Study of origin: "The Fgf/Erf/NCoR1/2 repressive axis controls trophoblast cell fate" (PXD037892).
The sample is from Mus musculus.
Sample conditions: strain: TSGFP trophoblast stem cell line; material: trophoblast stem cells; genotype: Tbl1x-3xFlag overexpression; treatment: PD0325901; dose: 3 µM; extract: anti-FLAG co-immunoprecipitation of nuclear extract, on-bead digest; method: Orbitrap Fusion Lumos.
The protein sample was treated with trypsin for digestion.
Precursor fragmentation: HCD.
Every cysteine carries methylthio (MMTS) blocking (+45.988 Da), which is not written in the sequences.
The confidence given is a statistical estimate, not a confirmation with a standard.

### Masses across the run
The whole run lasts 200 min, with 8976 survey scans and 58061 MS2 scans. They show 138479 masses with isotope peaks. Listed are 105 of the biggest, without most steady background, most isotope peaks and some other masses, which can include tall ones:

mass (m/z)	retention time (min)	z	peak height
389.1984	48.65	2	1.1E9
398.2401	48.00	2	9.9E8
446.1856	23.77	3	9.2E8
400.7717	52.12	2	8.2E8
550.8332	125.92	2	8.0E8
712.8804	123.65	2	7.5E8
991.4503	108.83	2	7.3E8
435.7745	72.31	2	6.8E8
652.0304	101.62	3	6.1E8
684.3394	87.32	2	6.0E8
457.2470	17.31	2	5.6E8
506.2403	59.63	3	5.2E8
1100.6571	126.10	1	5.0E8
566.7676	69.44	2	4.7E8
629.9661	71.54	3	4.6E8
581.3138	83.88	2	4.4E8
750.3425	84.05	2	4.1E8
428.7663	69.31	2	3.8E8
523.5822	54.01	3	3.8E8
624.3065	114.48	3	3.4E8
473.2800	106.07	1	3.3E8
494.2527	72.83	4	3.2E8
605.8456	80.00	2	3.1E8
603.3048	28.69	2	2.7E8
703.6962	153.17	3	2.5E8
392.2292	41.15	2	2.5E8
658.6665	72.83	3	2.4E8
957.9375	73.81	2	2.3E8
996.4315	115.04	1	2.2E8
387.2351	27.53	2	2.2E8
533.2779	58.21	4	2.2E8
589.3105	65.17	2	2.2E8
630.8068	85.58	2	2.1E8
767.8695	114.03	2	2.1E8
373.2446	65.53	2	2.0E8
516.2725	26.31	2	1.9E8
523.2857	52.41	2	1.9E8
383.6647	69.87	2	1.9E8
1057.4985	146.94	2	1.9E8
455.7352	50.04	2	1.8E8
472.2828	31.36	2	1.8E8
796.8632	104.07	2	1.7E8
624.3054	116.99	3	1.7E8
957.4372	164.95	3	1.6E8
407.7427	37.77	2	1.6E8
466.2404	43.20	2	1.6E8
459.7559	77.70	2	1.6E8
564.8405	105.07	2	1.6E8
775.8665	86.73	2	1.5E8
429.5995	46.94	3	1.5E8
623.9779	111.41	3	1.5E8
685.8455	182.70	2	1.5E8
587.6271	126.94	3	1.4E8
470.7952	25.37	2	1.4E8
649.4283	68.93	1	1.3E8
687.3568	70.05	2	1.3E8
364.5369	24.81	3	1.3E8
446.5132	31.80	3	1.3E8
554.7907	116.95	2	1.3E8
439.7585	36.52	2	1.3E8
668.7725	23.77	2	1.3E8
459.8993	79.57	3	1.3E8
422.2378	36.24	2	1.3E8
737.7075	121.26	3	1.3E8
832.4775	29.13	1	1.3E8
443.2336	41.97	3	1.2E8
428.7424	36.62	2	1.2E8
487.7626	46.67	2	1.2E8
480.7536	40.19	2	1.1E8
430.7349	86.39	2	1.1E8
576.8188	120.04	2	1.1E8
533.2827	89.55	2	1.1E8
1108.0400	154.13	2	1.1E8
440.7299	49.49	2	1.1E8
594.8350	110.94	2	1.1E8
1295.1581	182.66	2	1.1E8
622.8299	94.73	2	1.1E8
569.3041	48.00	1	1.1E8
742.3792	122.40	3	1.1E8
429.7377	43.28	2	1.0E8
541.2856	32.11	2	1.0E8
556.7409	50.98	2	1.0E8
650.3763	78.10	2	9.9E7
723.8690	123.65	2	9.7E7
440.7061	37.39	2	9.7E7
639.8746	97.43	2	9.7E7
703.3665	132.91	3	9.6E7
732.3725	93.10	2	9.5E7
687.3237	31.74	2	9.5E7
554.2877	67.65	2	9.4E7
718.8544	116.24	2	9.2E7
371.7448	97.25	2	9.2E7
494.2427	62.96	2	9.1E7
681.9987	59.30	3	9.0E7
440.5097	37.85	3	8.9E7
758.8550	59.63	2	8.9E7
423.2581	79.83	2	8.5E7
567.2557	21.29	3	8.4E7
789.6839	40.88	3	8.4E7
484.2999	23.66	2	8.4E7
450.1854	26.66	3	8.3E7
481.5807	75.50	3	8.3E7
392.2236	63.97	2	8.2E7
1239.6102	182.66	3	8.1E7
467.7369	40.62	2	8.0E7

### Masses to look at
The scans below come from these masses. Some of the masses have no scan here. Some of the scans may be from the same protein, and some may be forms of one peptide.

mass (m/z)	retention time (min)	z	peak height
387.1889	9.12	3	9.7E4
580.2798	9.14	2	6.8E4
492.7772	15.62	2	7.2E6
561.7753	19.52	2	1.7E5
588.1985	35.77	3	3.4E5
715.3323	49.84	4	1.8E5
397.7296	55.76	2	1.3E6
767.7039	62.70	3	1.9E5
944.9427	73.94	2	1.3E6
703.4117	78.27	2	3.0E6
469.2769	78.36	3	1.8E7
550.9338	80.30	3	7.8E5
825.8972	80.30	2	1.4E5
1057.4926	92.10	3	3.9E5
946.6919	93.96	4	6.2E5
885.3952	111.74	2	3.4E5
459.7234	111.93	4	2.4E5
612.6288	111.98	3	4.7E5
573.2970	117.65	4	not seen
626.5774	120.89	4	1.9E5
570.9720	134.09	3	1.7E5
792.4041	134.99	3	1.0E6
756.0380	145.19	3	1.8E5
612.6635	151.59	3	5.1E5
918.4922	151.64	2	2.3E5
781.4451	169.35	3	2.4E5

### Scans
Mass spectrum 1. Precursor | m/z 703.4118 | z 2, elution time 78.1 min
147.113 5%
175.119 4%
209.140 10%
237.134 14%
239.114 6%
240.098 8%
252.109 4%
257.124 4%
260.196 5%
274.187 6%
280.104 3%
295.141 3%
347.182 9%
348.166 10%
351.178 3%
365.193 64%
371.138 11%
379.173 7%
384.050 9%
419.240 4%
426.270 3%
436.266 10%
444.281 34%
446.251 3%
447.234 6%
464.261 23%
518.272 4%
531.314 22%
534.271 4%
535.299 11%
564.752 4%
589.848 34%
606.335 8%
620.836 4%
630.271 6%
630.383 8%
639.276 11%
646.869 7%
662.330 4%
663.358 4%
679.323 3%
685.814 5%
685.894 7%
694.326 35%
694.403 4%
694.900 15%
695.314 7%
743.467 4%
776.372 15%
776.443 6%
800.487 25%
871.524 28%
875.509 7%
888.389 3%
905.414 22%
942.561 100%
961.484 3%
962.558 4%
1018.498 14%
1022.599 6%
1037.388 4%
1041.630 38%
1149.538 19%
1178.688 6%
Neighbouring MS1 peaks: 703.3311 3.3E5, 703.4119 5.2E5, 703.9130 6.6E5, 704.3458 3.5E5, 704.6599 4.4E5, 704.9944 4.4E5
Proposed peptides:
* LNHVAAGLVSPSLK: 0.99
From: Serine and arginine-rich splicing factor 11 (Srsf11, E9Q6E5)
Interpreted peaks: 147.11 [y1], 260.20 [y2], 444.28 [y4], 531.31 [y5], 630.38 [y6], 743.47 [y7], 800.49 [y8], 871.52 [y9], 436.27 [y9²⁺], 942.56 [y10], 1041.63 [y11], 1178.69 [y12], 589.85 [y12²⁺], 646.87 [y13²⁺], 365.19 [b3], 464.26 [b4], 535.30 [b5], 606.34 [b6], 663.36 [b7], 776.44 [b8], 875.51 [b9], 426.27 [y4-H2O], 347.18 [b3-H2O], 348.17 [b3-NH3], 446.25 [b4-H2O], 447.23 [b4-NH3], 518.27 [b5-NH3], 694.40 [parent-H2O²⁺], 694.90 [parent-NH3²⁺], 209.14 [int HV-CO], 237.13 [int HV], 252.11 [int NH], 351.18 [int NHV]

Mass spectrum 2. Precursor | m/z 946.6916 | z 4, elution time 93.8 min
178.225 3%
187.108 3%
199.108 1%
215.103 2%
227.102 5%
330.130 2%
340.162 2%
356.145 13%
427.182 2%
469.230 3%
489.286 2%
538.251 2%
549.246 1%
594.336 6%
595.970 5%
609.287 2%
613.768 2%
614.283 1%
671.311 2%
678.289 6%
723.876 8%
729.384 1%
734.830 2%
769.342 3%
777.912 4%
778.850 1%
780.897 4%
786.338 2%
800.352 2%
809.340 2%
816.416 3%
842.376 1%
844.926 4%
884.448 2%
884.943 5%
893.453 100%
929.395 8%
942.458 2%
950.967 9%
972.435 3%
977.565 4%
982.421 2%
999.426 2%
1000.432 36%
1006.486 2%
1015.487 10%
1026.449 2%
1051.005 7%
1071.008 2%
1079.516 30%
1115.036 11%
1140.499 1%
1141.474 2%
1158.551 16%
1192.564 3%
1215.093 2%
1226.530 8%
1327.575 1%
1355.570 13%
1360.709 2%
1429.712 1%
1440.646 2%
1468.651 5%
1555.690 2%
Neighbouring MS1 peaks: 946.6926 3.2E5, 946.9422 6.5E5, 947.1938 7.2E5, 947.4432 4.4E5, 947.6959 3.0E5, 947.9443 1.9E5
Proposed peptides:
* DVDAGRGEEAPEELSAGAEDPGANPQEDVQRPPAPGR: 0.99
From: ATP-dependent RNA helicase DDX51 (Ddx51, Q6P9R1)
Interpreted peaks: 594.34 [y6], 977.57 [y9], 489.29 [y9²⁺], 723.88 [y13²⁺], 780.90 [y14²⁺], 816.42 [y15²⁺], 844.93 [y16²⁺], 893.45 [y17²⁺], 595.97 [y17³⁺], 950.97 [y18²⁺], 1015.49 [y19²⁺], 1051.01 [y20²⁺], 1079.52 [y21²⁺], 1115.04 [y22²⁺], 1158.55 [y23²⁺], 1215.09 [y24²⁺], 215.10 [b2], 330.13 [b3], 671.31 [b7], 800.35 [b8], 929.40 [b9], 1000.43 [b10], 549.25 [b11²⁺], 1226.53 [b12], 613.77 [b12²⁺], 1355.57 [b13], 678.29 [b13²⁺], 1468.65 [b14], 734.83 [b14²⁺], 1555.69 [b15], 842.38 [b17²⁺], 1429.71 [y13-NH3], 884.45 [y17-H2O²⁺], 884.94 [y17-NH3²⁺], 942.46 [y18-NH3²⁺], 1006.49 [y19-H2O²⁺], 1071.01 [y21-NH3²⁺], 982.42 [b10-H2O], 769.34 [b15-H2O²⁺], 187.11 [a2], 972.44 [a10], 1327.58 [a13], 199.11 [int PE-CO], 227.10 [int PE], 340.16 [int NPQ], 356.15 [int PEE], 427.18 [int EEAP], 469.23 [int PEEL]

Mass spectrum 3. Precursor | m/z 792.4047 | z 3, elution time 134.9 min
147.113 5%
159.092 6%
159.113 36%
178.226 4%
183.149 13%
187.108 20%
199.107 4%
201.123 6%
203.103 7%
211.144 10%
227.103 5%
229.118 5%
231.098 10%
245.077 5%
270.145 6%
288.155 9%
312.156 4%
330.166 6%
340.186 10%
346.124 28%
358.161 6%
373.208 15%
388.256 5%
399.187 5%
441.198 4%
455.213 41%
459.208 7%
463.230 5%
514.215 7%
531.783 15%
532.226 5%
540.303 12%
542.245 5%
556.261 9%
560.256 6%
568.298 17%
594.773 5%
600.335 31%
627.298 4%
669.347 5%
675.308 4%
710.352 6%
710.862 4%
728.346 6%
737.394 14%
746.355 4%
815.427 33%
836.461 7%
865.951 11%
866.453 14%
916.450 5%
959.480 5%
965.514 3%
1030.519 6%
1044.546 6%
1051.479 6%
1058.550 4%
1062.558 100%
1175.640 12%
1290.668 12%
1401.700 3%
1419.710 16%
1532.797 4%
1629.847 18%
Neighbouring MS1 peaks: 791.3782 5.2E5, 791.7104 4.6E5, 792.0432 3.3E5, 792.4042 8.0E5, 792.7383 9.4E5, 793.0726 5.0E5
Proposed peptides:
* SVTEDLTPIEDIPEVHPDLQK: 0.99
From: ATP-dependent RNA helicase DDX51 (Ddx51, Q6P9R1)
Interpreted peaks: 147.11 [y1], 388.26 [y3], 600.34 [y5], 737.39 [y6], 836.46 [y7], 965.51 [y8], 1062.56 [y9], 531.78 [y9²⁺], 1175.64 [y10], 1290.67 [y11], 1419.71 [y12], 1532.80 [y13], 1629.85 [y14], 815.43 [y14²⁺], 865.95 [y15²⁺], 187.11 [b2], 288.16 [b3], 532.23 [b5], 746.36 [b7], 1401.70 [y12-H2O], 270.15 [b3-H2O], 399.19 [b4-H2O], 514.22 [b5-H2O], 627.30 [b6-H2O], 728.35 [b7-H2O], 159.11 [a2], 183.15 [int PI-CO], 199.11 [int TP], 201.12 [int VT], 203.10 [int TE-CO], 211.14 [int PI], 227.10 [int PE], 229.12 [int DL], 231.10 [int TE], 245.08 [int ED], 312.16 [int VTE-H2O], 330.17 [int VTE], 340.19 [int PIE], 346.12 [int TED], 358.16 [int EDL], 455.21 [int PIED], 459.21 [int TEDL], 463.23 [int PEVH], 568.30 [int PIEDI], 675.31 [int PEVHPD], 866.45 [y15²⁺ 13C]

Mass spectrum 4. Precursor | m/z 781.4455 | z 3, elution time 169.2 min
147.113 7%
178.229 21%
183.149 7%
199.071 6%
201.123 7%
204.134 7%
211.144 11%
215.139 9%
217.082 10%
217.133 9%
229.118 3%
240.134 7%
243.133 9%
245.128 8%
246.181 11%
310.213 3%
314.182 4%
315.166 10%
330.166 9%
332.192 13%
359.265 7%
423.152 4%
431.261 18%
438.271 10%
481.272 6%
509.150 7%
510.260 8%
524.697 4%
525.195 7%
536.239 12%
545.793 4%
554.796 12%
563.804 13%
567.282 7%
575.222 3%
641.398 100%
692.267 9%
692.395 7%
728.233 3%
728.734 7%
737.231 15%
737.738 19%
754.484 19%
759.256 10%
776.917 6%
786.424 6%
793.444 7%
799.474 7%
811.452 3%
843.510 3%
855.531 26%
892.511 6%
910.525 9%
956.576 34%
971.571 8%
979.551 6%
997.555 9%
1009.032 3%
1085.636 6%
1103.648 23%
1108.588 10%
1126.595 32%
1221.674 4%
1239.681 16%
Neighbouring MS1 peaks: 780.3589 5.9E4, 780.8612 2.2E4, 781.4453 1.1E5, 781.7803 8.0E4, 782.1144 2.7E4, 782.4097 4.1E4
Proposed peptides:
* EIEKPITVSELFTTLPIVQGK: 0.99
From: a variant or close relative of Ribonuclease P protein subunit p30 (Rpp30, O88796)
Interpreted peaks: 147.11 [y1], 204.13 [y2], 332.19 [y3], 431.26 [y4], 641.40 [y6], 754.48 [y7], 855.53 [y8], 956.58 [y9], 1103.65 [y10], 243.13 [b2], 811.45 [b7], 910.53 [b8], 997.56 [b9], 1126.60 [b10], 563.80 [b10²⁺], 1239.68 [b11], 314.18 [y3-H2O], 315.17 [y3-NH3], 1085.64 [y10-H2O], 692.40 [b6-H2O], 793.44 [b7-H2O], 892.51 [b8-H2O], 979.55 [b9-H2O], 1108.59 [b10-H2O], 554.80 [b10-H2O²⁺], 1221.67 [b11-H2O], 215.14 [a2], 183.15 [int PI-CO], 199.07 [int SE-H2O], 201.12 [int TV], 211.14 [int PI], 217.08 [int SE], 310.21 [int PIV], 330.17 [int SEL], 438.27 [int PIVQ]

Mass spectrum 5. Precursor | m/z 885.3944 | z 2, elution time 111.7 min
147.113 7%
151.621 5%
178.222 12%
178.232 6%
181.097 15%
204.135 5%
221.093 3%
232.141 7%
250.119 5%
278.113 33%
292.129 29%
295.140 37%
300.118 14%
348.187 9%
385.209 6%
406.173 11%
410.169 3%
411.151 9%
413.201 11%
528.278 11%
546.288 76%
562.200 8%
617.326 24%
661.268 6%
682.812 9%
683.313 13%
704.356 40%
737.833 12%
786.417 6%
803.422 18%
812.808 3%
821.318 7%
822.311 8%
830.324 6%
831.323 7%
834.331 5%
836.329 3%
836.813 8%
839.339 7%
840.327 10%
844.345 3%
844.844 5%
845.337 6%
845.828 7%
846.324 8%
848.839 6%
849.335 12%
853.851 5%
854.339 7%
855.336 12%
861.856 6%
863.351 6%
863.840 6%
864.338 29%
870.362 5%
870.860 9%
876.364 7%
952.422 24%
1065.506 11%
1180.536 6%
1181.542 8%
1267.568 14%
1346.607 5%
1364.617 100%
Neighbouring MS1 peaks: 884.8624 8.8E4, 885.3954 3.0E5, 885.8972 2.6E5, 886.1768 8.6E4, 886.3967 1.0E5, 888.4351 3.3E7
Proposed peptides:
* GGYQPSDLCVSAPTGSGK: 0.99
From: ATP-dependent RNA helicase DDX51 (Ddx51, Q6P9R1)
Interpreted peaks: 147.11 [y1], 204.14 [y2], 348.19 [y4], 546.29 [y6], 617.33 [y7], 704.36 [y8], 803.42 [y9], 952.42 [y10], 1065.51 [y11], 1180.54 [y12], 1267.57 [y13], 1364.62 [y14], 682.81 [y14²⁺], 278.11 [b3], 406.17 [b4], 528.28 [y6-H2O], 1346.61 [y14-H2O], 737.83 [y15-H2O²⁺], 250.12 [a3], 221.09 [int GY], 292.13 [int YQ], 300.12 [int PSD], 413.20 [int PSDL], 562.20 [int PSDLC], 661.27 [int PSDLCV], 683.31 [y14²⁺ 13C], 1181.54 [y12 13C]

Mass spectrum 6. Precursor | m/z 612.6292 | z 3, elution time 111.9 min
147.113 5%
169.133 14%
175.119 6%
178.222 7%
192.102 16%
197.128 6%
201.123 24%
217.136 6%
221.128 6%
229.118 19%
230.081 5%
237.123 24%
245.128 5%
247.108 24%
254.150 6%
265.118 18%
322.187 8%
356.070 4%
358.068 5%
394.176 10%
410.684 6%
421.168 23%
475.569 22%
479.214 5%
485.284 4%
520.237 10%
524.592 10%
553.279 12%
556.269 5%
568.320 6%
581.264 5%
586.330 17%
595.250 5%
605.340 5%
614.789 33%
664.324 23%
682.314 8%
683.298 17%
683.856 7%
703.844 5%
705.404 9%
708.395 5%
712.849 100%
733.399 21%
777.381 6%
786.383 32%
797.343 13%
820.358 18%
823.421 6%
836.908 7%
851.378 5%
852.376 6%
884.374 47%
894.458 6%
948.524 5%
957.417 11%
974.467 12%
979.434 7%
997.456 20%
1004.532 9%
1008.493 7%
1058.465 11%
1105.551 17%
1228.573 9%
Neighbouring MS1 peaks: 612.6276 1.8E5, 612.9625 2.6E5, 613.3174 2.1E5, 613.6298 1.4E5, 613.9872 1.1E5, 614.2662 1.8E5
Proposed peptides:
* YTFPVGLTHHYVPCR: 0.99
From: ATP-dependent RNA helicase DDX51 (Ddx51, Q6P9R1)
Interpreted peaks: 175.12 [y1], 421.17 [y3], 520.24 [y4], 683.30 [y5], 820.36 [y6], 410.68 [y6²⁺], 957.42 [y7], 479.21 [y7²⁺], 1058.47 [y8], 1228.57 [y10], 614.79 [y10²⁺], 664.32 [y11²⁺], 712.85 [y12²⁺], 475.57 [y12³⁺], 786.38 [y13²⁺], 524.59 [y13³⁺], 836.91 [y14²⁺], 265.12 [b2], 703.84 [y12-H2O²⁺], 777.38 [y13-H2O²⁺], 247.11 [b2-H2O], 394.18 [b3-H2O], 237.12 [a2], 169.13 [int PV-CO], 197.13 [int PV], 217.14 [int FP-CO], 245.13 [int FP], 254.15 [int PVG], 605.34 [int PVGLTH]

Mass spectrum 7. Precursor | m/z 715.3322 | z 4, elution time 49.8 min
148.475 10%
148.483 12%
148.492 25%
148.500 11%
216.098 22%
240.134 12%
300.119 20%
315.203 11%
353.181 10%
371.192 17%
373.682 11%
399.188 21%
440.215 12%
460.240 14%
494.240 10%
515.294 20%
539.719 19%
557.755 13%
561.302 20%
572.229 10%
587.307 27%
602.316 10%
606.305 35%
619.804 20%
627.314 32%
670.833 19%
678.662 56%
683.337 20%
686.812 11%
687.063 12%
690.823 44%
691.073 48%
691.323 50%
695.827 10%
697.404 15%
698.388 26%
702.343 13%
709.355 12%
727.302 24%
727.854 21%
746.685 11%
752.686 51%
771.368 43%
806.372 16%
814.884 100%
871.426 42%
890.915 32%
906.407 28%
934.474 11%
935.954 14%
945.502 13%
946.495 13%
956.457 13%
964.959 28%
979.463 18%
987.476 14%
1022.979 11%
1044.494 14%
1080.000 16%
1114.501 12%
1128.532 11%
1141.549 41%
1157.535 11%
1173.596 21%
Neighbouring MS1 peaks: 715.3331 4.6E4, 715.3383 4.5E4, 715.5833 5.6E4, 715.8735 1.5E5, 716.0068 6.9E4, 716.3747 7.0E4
Proposed peptides:
* ETSVEGPGGSSELSSNSPESHNKPTTSR: 0.90
From: DNA repair protein complementing XP-C cells homolog (Xpc, P51612)
Interpreted peaks: 561.30 [y5], 627.31 [y11²⁺], 670.83 [y12²⁺], 727.85 [y13²⁺], 771.37 [y14²⁺], 814.88 [y15²⁺], 871.43 [y16²⁺], 935.95 [y17²⁺], 979.46 [y18²⁺], 1022.98 [y19²⁺], 1080.00 [y21²⁺], 1128.53 [y22²⁺], 752.69 [y22³⁺], 806.37 [y15-NH3²⁺], 300.12 [b3-H2O], 399.19 [b4-H2O]

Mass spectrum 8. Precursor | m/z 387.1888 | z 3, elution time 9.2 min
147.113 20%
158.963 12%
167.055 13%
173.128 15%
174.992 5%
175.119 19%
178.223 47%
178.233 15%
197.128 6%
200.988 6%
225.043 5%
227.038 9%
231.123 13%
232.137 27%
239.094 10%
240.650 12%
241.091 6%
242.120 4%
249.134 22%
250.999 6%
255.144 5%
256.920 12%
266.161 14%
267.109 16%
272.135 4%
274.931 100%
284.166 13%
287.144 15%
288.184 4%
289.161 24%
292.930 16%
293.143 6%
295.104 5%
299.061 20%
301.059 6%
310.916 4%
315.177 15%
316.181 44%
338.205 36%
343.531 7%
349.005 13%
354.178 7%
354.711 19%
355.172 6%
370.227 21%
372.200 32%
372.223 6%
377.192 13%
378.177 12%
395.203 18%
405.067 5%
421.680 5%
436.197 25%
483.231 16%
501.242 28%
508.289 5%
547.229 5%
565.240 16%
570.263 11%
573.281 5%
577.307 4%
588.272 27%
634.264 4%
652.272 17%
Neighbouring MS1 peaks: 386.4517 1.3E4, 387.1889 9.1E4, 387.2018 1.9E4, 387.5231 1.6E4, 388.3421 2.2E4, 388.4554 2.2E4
Proposed peptides:
* KHEISEM[Oxidation]NR: 0.99
From: Keratin, type II cytoskeletal 5 (Krt5, Q922U2) (or a close relative), a common contaminant
Interpreted peaks: 175.12 [y1], 289.16 [y2], 436.20 [y3], 565.24 [y4], 652.27 [y5], 266.16 [b2], 395.20 [b3], 508.29 [b4], 272.14 [y2-NH3], 372.20 [y3-CH4SO], 501.24 [y4-CH4SO], 547.23 [y4-H2O], 588.27 [y5-CH4SO], 634.26 [y5-H2O], 249.13 [b2-NH3], 377.19 [b3-H2O], 378.18 [b3-NH3], 577.31 [b5-H2O]

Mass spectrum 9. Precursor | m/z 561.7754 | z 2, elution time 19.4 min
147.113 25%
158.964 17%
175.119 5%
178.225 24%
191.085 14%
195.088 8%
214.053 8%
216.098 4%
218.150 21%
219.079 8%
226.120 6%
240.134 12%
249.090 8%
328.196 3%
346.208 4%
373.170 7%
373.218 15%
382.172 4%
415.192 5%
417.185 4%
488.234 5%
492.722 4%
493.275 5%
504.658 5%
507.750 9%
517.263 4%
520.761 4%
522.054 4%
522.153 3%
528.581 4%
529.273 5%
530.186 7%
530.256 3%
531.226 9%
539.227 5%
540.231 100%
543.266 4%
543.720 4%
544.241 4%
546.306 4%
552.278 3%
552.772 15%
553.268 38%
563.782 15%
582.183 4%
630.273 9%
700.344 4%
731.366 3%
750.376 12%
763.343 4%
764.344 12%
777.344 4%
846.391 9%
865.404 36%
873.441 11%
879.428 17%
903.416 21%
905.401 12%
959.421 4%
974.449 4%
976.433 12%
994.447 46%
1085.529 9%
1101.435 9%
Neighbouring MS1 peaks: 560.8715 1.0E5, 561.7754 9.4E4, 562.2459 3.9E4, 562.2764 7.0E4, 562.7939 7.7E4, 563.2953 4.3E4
Proposed peptides:
* KEDQEFQAK: 0.99
From: DNA repair protein complementing XP-C cells homolog (Xpc, P51612)
Interpreted peaks: 147.11 [y1], 218.15 [y2], 346.21 [y3], 493.28 [y4], 750.38 [y6], 865.40 [y7], 994.45 [y8], 373.17 [b3], 630.27 [b5], 777.34 [b6], 905.40 [b7], 976.43 [b8], 328.20 [y3-H2O], 240.13 [b2-H2O], 959.42 [b8-NH3], 552.77 [parent-H2O²⁺], 553.27 [parent-NH3²⁺]

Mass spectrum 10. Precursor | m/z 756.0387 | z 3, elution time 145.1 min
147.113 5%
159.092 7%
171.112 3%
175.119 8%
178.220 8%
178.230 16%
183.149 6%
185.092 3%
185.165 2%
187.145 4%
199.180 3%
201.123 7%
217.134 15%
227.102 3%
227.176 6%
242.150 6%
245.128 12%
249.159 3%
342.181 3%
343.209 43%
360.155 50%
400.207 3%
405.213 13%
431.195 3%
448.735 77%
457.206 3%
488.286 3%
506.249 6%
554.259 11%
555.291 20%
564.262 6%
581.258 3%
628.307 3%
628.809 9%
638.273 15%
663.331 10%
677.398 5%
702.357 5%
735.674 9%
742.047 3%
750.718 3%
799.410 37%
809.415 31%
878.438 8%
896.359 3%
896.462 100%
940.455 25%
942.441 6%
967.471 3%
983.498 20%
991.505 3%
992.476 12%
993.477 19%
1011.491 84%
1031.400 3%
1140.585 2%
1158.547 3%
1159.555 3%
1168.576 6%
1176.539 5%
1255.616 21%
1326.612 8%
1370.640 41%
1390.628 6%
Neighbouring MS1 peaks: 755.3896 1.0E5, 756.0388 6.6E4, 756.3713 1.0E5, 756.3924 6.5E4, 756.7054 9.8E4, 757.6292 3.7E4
Proposed peptides:
* TPRPELDMAPFDPPFPDPAR: 0.99
From: Zinc finger protein 710 (Znf710, Q3U288)
Interpreted peaks: 175.12 [y1], 343.21 [y3], 555.29 [y5], 702.36 [y6], 799.41 [y7], 400.21 [y7²⁺], 896.46 [y8], 448.74 [y8²⁺], 1158.55 [y10], 809.42 [b7], 405.21 [b7²⁺], 940.46 [b8], 1011.49 [b9], 506.25 [b9²⁺], 1255.62 [b11], 628.31 [b11²⁺], 1370.64 [b12], 993.48 [b9-H2O], 171.11 [a2], 983.50 [a9], 217.13 [int PF-CO], 227.10 [int PE], 245.13 [int PF], 342.18 [int PPF], 360.16 [int LDM], 431.20 [int LDMA], 457.21 [int PFDP], 554.26 [int PFDPP], 1159.56 [y10 13C]

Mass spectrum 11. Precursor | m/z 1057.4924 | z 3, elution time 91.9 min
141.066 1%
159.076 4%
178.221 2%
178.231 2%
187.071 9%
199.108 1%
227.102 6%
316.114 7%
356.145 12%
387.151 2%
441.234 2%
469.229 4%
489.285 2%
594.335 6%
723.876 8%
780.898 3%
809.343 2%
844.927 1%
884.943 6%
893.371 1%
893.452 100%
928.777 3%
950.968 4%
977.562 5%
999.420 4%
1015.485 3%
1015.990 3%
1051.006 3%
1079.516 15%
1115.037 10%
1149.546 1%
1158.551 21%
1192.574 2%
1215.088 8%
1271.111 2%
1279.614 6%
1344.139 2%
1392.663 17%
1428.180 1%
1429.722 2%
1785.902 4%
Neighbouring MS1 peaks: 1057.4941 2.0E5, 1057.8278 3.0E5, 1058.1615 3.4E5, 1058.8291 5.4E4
Compared with scan 2, the neutral mass is about 613.28 Da lighter. Recurring here: that scan's y17²⁺, y18²⁺, y19²⁺, y20²⁺, y21²⁺, y22²⁺, y23²⁺ and y24²⁺. Moved by the same mass: that scan's b8 to 187.07 (b2 here), b9 to 316.11 (b3 here), b10 to 387.15 (b4 here).
Proposed peptides:
* GEEAPEELSAGAEDPGANPQEDVQRPPAPGR: 0.99
From: ATP-dependent RNA helicase DDX51 (Ddx51, Q6P9R1)
Interpreted peaks: 594.34 [y6], 977.56 [y9], 489.29 [y9²⁺], 723.88 [y13²⁺], 780.90 [y14²⁺], 844.93 [y16²⁺], 1785.90 [y17], 893.45 [y17²⁺], 950.97 [y18²⁺], 1015.49 [y19²⁺], 1051.01 [y20²⁺], 1079.52 [y21²⁺], 1115.04 [y22²⁺], 1158.55 [y23²⁺], 1215.09 [y24²⁺], 1279.61 [y25²⁺], 1344.14 [y26²⁺], 1392.66 [y27²⁺], 1428.18 [y28²⁺], 187.07 [b2], 316.11 [b3], 387.15 [b4], 1429.72 [y13-NH3], 884.94 [y17-NH3²⁺], 1149.55 [y23-H2O²⁺], 1271.11 [y25-NH3²⁺], 159.08 [a2], 199.11 [int PE-CO], 227.10 [int PE], 356.15 [int PEE], 469.23 [int PEEL], 1015.99 [y19²⁺ 13C]

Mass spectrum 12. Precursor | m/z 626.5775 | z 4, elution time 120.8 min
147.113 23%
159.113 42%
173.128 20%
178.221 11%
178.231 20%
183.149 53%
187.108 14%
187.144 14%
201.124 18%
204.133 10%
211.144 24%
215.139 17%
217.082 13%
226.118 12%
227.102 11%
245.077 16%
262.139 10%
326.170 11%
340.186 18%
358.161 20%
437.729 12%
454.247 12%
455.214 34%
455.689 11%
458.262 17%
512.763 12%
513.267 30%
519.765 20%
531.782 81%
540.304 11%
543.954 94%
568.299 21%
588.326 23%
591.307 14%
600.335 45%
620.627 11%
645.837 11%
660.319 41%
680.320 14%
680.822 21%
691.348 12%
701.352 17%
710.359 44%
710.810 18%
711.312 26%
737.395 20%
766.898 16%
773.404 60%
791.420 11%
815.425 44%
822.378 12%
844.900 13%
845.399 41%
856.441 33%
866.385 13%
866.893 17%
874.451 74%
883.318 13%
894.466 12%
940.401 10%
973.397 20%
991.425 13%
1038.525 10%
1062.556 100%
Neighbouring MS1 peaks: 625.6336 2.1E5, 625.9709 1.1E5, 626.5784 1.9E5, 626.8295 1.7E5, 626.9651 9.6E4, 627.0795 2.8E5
Against scan 3, this peptide measures about 128.09 Da heavier. The peaks in common include that scan's y1, y5, y6, y9, y9²⁺ and y14²⁺. Shifted by that mass: scan 3's b5 to 660.32 (b6 here), b7 to 874.45 (b8 here).
Proposed peptides:
* KSVTEDLTPIEDIPEVHPDLQK: 0.99
From: ATP-dependent RNA helicase DDX51 (Ddx51, Q6P9R1)
Interpreted peaks: 147.11 [y1], 600.34 [y5], 737.40 [y6], 1062.56 [y9], 531.78 [y9²⁺], 588.33 [y10²⁺], 645.84 [y11²⁺], 710.36 [y12²⁺], 766.90 [y13²⁺], 815.43 [y14²⁺], 543.95 [y14³⁺], 660.32 [b6], 773.40 [b7], 874.45 [b8], 437.73 [b8²⁺], 701.35 [y12-H2O²⁺], 856.44 [b8-H2O], 159.11 [int SV-CO], 173.13 [int VT-CO], 183.15 [int PI-CO], 187.11 [int SV], 187.14 [int LT-CO], 201.12 [int VT], 211.14 [int PI], 215.14 [int LT], 217.08 [int ED-CO], 227.10 [int PE], 245.08 [int ED], 326.17 [int DIP], 340.19 [int PIE], 358.16 [int EDL], 455.21 [int PIED], 568.30 [int PIEDI]

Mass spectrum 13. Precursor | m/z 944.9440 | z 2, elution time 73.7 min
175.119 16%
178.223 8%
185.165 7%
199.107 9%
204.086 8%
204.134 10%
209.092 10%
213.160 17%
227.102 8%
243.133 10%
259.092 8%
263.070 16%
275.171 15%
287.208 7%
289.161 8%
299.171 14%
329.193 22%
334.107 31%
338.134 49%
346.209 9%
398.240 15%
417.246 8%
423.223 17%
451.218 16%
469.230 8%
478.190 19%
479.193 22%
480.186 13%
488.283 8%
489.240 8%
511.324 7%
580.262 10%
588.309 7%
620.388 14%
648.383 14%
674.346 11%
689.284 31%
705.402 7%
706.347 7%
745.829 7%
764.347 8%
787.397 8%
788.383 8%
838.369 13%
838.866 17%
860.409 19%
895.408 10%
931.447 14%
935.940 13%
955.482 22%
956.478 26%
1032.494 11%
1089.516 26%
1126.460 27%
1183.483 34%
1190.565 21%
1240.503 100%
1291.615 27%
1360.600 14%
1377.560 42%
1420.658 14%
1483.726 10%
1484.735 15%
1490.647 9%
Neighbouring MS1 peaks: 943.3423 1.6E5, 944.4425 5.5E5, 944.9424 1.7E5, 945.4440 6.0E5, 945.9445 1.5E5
Proposed peptides:
* EPELETTGTAGEGEAAAAGK: 0.99
From: ATP-dependent RNA helicase DDX51 (Ddx51, Q6P9R1)
Interpreted peaks: 204.13 [y2], 275.17 [y3], 346.21 [y4], 417.25 [y5], 488.28 [y6], 674.35 [y8], 860.41 [y10], 931.45 [y11], 1032.49 [y12], 1089.52 [y13], 1190.57 [y14], 1291.62 [y15], 1420.66 [y16], 227.10 [b2], 469.23 [b4], 209.09 [b2-H2O], 338.13 [b3-H2O], 451.22 [b4-H2O], 580.26 [b5-H2O], 199.11 [a2], 935.94 [parent-H2O²⁺]
Looks chimeric with: VLGQLHGGPSSCSATGTNR (2+), giving 175.12 [y1], 213.16 [b2], 289.16 [y2], 398.24 [b4], 511.32 [b5], 648.38 [b6], 705.40 [b7], 706.35 [y7], 1126.46 [y11], 1183.48 [y12], 1240.50 [y13], 1377.56 [y14], 1490.65 [y15]

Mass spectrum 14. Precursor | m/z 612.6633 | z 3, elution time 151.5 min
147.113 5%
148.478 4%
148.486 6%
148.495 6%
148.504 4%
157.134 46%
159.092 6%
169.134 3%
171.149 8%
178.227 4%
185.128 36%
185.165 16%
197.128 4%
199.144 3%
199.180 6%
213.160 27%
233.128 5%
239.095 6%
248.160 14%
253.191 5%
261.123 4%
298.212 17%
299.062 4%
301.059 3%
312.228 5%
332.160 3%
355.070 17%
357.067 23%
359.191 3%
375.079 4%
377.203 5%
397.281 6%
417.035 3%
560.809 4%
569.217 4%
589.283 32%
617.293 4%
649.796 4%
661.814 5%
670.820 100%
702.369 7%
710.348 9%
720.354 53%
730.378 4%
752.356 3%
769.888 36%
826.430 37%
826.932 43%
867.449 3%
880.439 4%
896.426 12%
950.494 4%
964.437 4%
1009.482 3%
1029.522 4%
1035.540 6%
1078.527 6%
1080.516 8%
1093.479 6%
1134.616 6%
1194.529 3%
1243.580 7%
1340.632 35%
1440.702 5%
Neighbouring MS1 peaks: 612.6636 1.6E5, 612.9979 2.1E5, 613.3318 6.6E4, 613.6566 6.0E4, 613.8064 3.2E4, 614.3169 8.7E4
Proposed peptides:
* ALIVVPYAEGVIPDETK with a sodium ion in place of a proton (+21.982 Da); the site is not settled: 0.90
From: Serine and arginine-rich splicing factor 11 (Srsf11, E9Q6E5)
Interpreted peaks: 147.11 [y1], 248.16 [y2], 377.20 [y3], 589.28 [y5], 702.37 [y6], 1009.48 [y9], 1080.52 [y10], 1243.58 [y11], 1340.63 [y12], 670.82 [y12²⁺], 720.35 [y13²⁺], 769.89 [y14²⁺], 826.43 [y15²⁺], 185.13 [b2], 298.21 [b3], 397.28 [b4], 1035.54 [b10], 1134.62 [b11], 359.19 [y3-H2O], 661.81 [y12-H2O²⁺], 157.13 [a2], 169.13 [int VP-CO], 171.15 [int VV-CO], 185.17 [int IV-CO], 197.13 [int VP], 199.14 [int VV], 213.16 [int IV], 233.13 [int PY-CO], 261.12 [int PY], 312.23 [int IVV], 332.16 [int PYA], 826.93 [y15²⁺ 13C]

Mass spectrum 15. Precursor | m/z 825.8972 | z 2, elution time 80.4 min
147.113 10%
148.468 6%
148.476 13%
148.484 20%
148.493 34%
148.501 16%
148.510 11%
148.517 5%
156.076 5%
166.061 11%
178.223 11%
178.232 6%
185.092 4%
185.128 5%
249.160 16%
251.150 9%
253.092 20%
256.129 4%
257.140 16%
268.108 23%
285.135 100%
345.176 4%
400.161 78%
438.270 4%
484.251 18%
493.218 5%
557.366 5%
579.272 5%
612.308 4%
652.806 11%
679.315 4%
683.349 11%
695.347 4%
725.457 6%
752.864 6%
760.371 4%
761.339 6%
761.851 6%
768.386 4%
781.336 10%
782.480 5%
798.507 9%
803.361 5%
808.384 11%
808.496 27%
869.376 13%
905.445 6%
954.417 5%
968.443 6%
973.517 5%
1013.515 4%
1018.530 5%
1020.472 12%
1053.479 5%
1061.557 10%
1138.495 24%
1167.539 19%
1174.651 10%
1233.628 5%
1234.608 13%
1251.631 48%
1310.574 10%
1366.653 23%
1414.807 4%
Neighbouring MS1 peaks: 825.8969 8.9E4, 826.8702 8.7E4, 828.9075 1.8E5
Proposed peptides:
* FHDPDSAVVAQHLTN: 0.99
From: Serine and arginine-rich splicing factor 11 (Srsf11, E9Q6E5)
Interpreted peaks: 484.25 [y4], 612.31 [y5], 683.35 [y6], 1251.63 [y12], 1366.65 [y13], 285.14 [b2], 400.16 [b3], 869.38 [b8], 968.44 [b9], 1167.54 [b11], 652.81 [b12²⁺], 1233.63 [y12-H2O], 1234.61 [y12-NH3], 257.14 [a2], 251.15 [int HL], 253.09 [int HD]

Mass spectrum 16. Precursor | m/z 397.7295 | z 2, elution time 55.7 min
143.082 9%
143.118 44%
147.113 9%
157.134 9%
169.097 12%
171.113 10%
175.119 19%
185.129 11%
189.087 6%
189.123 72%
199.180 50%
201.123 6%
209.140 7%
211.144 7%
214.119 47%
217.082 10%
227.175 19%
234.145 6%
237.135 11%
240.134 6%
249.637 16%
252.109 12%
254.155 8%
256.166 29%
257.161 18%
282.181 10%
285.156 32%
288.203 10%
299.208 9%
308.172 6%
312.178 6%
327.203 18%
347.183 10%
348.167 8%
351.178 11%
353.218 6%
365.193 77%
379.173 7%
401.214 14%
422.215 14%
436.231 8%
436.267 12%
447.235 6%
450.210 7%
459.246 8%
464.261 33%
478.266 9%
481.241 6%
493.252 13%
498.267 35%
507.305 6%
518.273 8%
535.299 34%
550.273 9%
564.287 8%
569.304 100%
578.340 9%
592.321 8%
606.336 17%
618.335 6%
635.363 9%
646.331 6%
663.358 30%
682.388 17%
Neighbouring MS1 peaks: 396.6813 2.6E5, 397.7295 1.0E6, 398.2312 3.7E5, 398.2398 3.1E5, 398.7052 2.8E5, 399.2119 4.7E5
Against scan 1, this peptide measures about 611.36 Da lighter. Shared peaks include that scan's b3, b4, b5, b6 and b7. Moved by the same mass: that scan's y8 to 189.12 (y2 here).
Proposed peptides:
* LNHVAAGL: 0.98
From: Serine and arginine-rich splicing factor 11 (Srsf11, E9Q6E5)
Interpreted peaks: 189.12 [y2], 365.19 [b3], 464.26 [b4], 535.30 [b5], 606.34 [b6], 663.36 [b7], 171.11 [y2-H2O], 347.18 [b3-H2O], 348.17 [b3-NH3], 447.24 [b4-NH3], 518.27 [b5-NH3], 646.33 [b7-NH3], 436.27 [a4], 507.31 [a5], 578.34 [a6], 635.36 [a7], 308.17 [int HVA], 351.18 [int NHV], 422.22 [int NHVA]

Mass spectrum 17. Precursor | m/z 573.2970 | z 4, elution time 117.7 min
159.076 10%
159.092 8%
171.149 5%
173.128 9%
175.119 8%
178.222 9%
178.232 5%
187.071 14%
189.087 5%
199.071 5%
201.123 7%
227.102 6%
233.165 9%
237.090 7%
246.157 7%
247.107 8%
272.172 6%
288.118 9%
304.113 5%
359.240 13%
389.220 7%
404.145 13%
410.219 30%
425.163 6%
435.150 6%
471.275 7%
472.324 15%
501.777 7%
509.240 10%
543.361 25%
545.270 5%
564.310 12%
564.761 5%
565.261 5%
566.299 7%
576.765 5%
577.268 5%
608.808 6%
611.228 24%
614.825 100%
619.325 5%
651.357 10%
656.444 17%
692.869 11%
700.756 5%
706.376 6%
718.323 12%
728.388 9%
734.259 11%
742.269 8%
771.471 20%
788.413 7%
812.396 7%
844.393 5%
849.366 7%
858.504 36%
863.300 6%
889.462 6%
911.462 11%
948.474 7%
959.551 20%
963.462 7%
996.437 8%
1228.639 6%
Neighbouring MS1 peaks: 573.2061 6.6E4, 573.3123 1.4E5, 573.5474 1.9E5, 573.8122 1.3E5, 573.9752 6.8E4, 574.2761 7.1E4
Proposed peptides:
* FLQMVSEAGVPELTHHEIPR: 0.99
From: ATP-dependent RNA helicase DDX51 (Ddx51, Q6P9R1)
Interpreted peaks: 175.12 [y1], 272.17 [y2], 651.36 [y5], 788.41 [y6], 889.46 [y7], 501.78 [y8²⁺], 566.30 [y9²⁺], 1228.64 [y10], 614.83 [y10²⁺], 410.22 [y10³⁺], 692.87 [y12²⁺], 728.39 [y13²⁺], 389.22 [b3], 619.33 [b5], 963.46 [b9], 233.17 [a2]
Looks chimeric with: DATSDLAIIAR (2+), giving 187.07 [b2], 246.16 [y2], 288.12 [b3], 359.24 [y3], 472.32 [y4], 543.36 [y5], 656.44 [y6], 771.47 [y7], 858.50 [y8], 959.55 [y9]

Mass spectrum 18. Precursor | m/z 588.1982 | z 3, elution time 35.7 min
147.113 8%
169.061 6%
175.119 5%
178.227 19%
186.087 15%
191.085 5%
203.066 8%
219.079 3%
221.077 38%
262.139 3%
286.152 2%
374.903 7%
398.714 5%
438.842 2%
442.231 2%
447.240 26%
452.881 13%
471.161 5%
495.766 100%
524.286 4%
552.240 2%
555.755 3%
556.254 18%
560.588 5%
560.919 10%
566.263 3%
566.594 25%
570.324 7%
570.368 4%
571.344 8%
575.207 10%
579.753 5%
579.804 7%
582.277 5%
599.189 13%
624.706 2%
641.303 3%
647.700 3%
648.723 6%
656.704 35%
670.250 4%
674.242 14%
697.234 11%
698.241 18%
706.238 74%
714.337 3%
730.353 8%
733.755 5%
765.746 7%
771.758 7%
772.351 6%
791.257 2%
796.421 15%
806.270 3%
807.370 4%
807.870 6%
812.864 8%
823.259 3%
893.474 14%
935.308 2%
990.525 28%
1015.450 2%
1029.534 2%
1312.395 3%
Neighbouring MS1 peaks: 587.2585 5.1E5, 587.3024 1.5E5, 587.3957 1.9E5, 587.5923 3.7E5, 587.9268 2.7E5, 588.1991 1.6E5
Proposed peptides:
* VN[Deamidated]GDDHHEEDM[Oxidation]DMSD: 0.55
From: Serine and arginine-rich splicing factor 11 (Srsf11, E9Q6E5), if the peptide is right
Interpreted peaks: 221.08 [y2], 575.21 [b10²⁺], 648.72 [b11²⁺], 706.24 [b12²⁺], 771.76 [b13²⁺], 203.07 [y2-H2O], 765.75 [y13-H2O²⁺], 823.26 [y14-H2O²⁺], 697.23 [b12-H2O²⁺], 806.27 [b14-H2O²⁺]

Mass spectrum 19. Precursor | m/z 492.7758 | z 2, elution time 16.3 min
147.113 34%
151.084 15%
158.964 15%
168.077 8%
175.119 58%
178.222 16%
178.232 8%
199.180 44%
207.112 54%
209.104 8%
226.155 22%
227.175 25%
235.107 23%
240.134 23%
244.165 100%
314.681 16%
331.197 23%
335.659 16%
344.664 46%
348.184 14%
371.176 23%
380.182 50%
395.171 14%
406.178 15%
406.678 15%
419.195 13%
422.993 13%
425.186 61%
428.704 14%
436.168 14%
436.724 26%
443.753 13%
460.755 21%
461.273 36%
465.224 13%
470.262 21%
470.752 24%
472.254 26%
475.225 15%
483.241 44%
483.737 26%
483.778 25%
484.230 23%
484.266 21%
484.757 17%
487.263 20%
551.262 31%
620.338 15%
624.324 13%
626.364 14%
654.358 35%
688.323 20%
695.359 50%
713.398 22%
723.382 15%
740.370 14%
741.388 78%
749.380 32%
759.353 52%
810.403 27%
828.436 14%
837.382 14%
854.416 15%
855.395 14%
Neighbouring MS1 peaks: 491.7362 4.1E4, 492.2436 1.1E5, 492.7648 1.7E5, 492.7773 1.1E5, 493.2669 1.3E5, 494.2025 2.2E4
Proposed peptides:
* RPTEAVSPK: 0.95
From: Serine and arginine-rich splicing factor 11 (Srsf11, E9Q6E5)
Interpreted peaks: 147.11 [y1], 244.17 [y2], 331.20 [y3], 654.36 [b6], 741.39 [b7], 226.16 [y2-H2O], 723.38 [b7-H2O], 626.36 [a6], 713.40 [a7], 484.27 [parent-NH3²⁺]

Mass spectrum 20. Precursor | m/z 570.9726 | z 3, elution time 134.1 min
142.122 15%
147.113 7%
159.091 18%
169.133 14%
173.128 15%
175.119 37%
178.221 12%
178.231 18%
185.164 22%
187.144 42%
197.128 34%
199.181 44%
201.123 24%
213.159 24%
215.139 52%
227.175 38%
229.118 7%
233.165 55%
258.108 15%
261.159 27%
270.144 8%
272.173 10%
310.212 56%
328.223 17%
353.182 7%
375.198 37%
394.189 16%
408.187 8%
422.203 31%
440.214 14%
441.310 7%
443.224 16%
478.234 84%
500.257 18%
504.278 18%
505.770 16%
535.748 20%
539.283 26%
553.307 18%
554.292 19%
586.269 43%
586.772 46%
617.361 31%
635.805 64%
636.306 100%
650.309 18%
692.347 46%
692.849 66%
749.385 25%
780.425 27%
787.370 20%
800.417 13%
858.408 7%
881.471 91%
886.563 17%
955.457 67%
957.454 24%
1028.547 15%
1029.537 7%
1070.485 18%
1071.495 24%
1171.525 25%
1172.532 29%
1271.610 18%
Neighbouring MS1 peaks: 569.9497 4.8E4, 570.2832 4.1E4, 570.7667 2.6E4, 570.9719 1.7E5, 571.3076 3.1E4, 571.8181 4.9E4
Proposed peptides:
* LTIIVTDPAHCNVLR: 0.99
From: Ribonuclease P protein subunit p30 (Rpp30, O88796)
Interpreted peaks: 175.12 [y1], 650.31 [y5], 787.37 [y6], 394.19 [y6²⁺], 858.41 [y7], 955.46 [y8], 478.23 [y8²⁺], 1070.49 [y9], 535.75 [y9²⁺], 1171.53 [y10], 586.27 [y10²⁺], 635.81 [y11²⁺], 692.35 [y12²⁺], 215.14 [b2], 328.22 [b3], 441.31 [b4], 197.13 [b2-H2O], 310.21 [b3-H2O], 187.14 [a2], 586.77 [y10²⁺ 13C], 636.31 [y11²⁺ 13C], 692.85 [y12²⁺ 13C], 1172.53 [y10 13C]

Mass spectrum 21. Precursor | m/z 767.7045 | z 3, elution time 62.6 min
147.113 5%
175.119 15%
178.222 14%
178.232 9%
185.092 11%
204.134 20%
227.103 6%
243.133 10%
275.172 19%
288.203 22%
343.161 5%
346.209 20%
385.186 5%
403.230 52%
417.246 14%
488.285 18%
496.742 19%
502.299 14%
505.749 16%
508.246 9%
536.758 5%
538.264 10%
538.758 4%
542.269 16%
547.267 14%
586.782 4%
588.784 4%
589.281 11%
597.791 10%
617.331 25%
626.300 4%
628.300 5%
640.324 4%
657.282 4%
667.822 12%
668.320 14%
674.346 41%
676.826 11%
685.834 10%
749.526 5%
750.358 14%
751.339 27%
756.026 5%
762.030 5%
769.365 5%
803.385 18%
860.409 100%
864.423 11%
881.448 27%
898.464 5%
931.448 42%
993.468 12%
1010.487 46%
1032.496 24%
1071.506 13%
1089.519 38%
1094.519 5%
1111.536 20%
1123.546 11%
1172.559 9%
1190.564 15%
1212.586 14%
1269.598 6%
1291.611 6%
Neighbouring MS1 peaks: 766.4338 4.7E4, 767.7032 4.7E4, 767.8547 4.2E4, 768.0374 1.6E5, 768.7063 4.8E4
Compared with scan 13, this peptide measures about 412.22 Da heavier. Recurring here: that scan's y6, y8, y10, y11, y12, y13, y14 and y15. Shifted by that mass: scan 13's b4 to 881.45 (b7 here).
Proposed peptides:
* QQREPELETTGTAGEGEAAAAGK: 0.99
From: ATP-dependent RNA helicase DDX51 (Ddx51, Q6P9R1)
Interpreted peaks: 147.11 [y1], 204.13 [y2], 275.17 [y3], 346.21 [y4], 417.25 [y5], 488.29 [y6], 617.33 [y7], 674.35 [y8], 803.39 [y9], 860.41 [y10], 931.45 [y11], 1032.50 [y12], 1089.52 [y13], 1190.56 [y14], 1291.61 [y15], 542.27 [b4], 881.45 [b7], 1010.49 [b8], 505.75 [b8²⁺], 1111.54 [b9], 1212.59 [b10], 1269.60 [b11], 685.83 [b12²⁺], 1071.51 [y13-H2O], 1172.56 [y14-H2O], 586.78 [y14-H2O²⁺], 750.36 [b6-H2O], 751.34 [b6-NH3], 864.42 [b7-NH3], 993.47 [b8-NH3], 496.74 [b8-H2O²⁺], 1094.52 [b9-NH3], 547.27 [b9-H2O²⁺], 597.79 [b10-H2O²⁺], 626.30 [b11-H2O²⁺], 676.83 [b12-H2O²⁺], 762.03 [parent-NH3³⁺], 227.10 [int EP], 243.13 [int EL], 343.16 [int EAAA]

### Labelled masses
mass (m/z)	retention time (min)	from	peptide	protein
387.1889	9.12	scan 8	KHEISEM[Oxidation]NR	Krt5 (or a close relative), a contaminant
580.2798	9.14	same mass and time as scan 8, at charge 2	KHEISEM[Oxidation]NR	Krt5 (or a close relative), a contaminant
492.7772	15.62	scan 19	RPTEAVSPK	Srsf11
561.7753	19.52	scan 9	KEDQEFQAK	Xpc
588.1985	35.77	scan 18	VN[Deamidated]GDDHHEEDM[Oxidation]DMSD (uncertain)	Srsf11, if the peptide is right
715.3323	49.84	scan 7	ETSVEGPGGSSELSSNSPESHNKPTTSR	Xpc
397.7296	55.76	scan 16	LNHVAAGL	Srsf11
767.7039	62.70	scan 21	QQREPELETTGTAGEGEAAAAGK	Ddx51
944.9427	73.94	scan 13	EPELETTGTAGEGEAAAAGK	Ddx51
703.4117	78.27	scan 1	LNHVAAGLVSPSLK	Srsf11
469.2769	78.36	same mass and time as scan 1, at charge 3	LNHVAAGLVSPSLK	Srsf11
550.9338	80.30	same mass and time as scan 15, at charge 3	FHDPDSAVVAQHLTN	Srsf11
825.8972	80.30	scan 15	FHDPDSAVVAQHLTN	Srsf11
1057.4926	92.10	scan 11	GEEAPEELSAGAEDPGANPQEDVQRPPAPGR	Ddx51
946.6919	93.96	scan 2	DVDAGRGEEAPEELSAGAEDPGANPQEDVQRPPAPGR	Ddx51
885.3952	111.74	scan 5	GGYQPSDLCVSAPTGSGK	Ddx51
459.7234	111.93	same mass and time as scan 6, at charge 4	YTFPVGLTHHYVPCR	Ddx51
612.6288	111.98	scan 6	YTFPVGLTHHYVPCR	Ddx51
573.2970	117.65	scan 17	FLQMVSEAGVPELTHHEIPR	Ddx51
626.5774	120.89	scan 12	KSVTEDLTPIEDIPEVHPDLQK	Ddx51
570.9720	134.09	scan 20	LTIIVTDPAHCNVLR	Rpp30
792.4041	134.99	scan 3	SVTEDLTPIEDIPEVHPDLQK	Ddx51
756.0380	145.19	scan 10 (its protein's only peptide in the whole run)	TPRPELDMAPFDPPFPDPAR	Znf710 (rests on one peptide)
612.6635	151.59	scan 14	ALIVVPYAEGVIPDETK plus a sodium ion in place of a proton (+21.982 Da), site not determined	Srsf11
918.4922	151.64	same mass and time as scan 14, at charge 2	ALIVVPYAEGVIPDETK with a sodium ion in place of a proton (+21.982 Da) (unlocalised)	Srsf11
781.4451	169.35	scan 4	EIEKPITVSELFTTLPIVQGK	a variant or close relative of Rpp30

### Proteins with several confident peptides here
- Scans 1, 14, 15, 16 and 19: 5 peptides of Serine and arginine-rich splicing factor 11 (Srsf11, E9Q6E5). These scans cover residues 111-125, 132-148, 226-239 and 471-479 of its 511 residues. Scan 18 may belong here too.
- Scans 2, 3, 5, 6, 11, 12, 13, 17 and 21: 9 peptides of ATP-dependent RNA helicase DDX51 (Ddx51, Q6P9R1). These scans cover residues 43-65, 97-133, 162-183, 217-234, 446-460 and 590-609 of its 639 residues.
- Scans 4 and 20: 2 peptides of Ribonuclease P protein subunit p30 (Rpp30, O88796) or of its close relatives.
- Scans 7 and 9: 2 peptides of DNA repair protein complementing XP-C cells homolog (Xpc, P51612). These scans cover residues 333-360 and 613-621 of its 930 residues.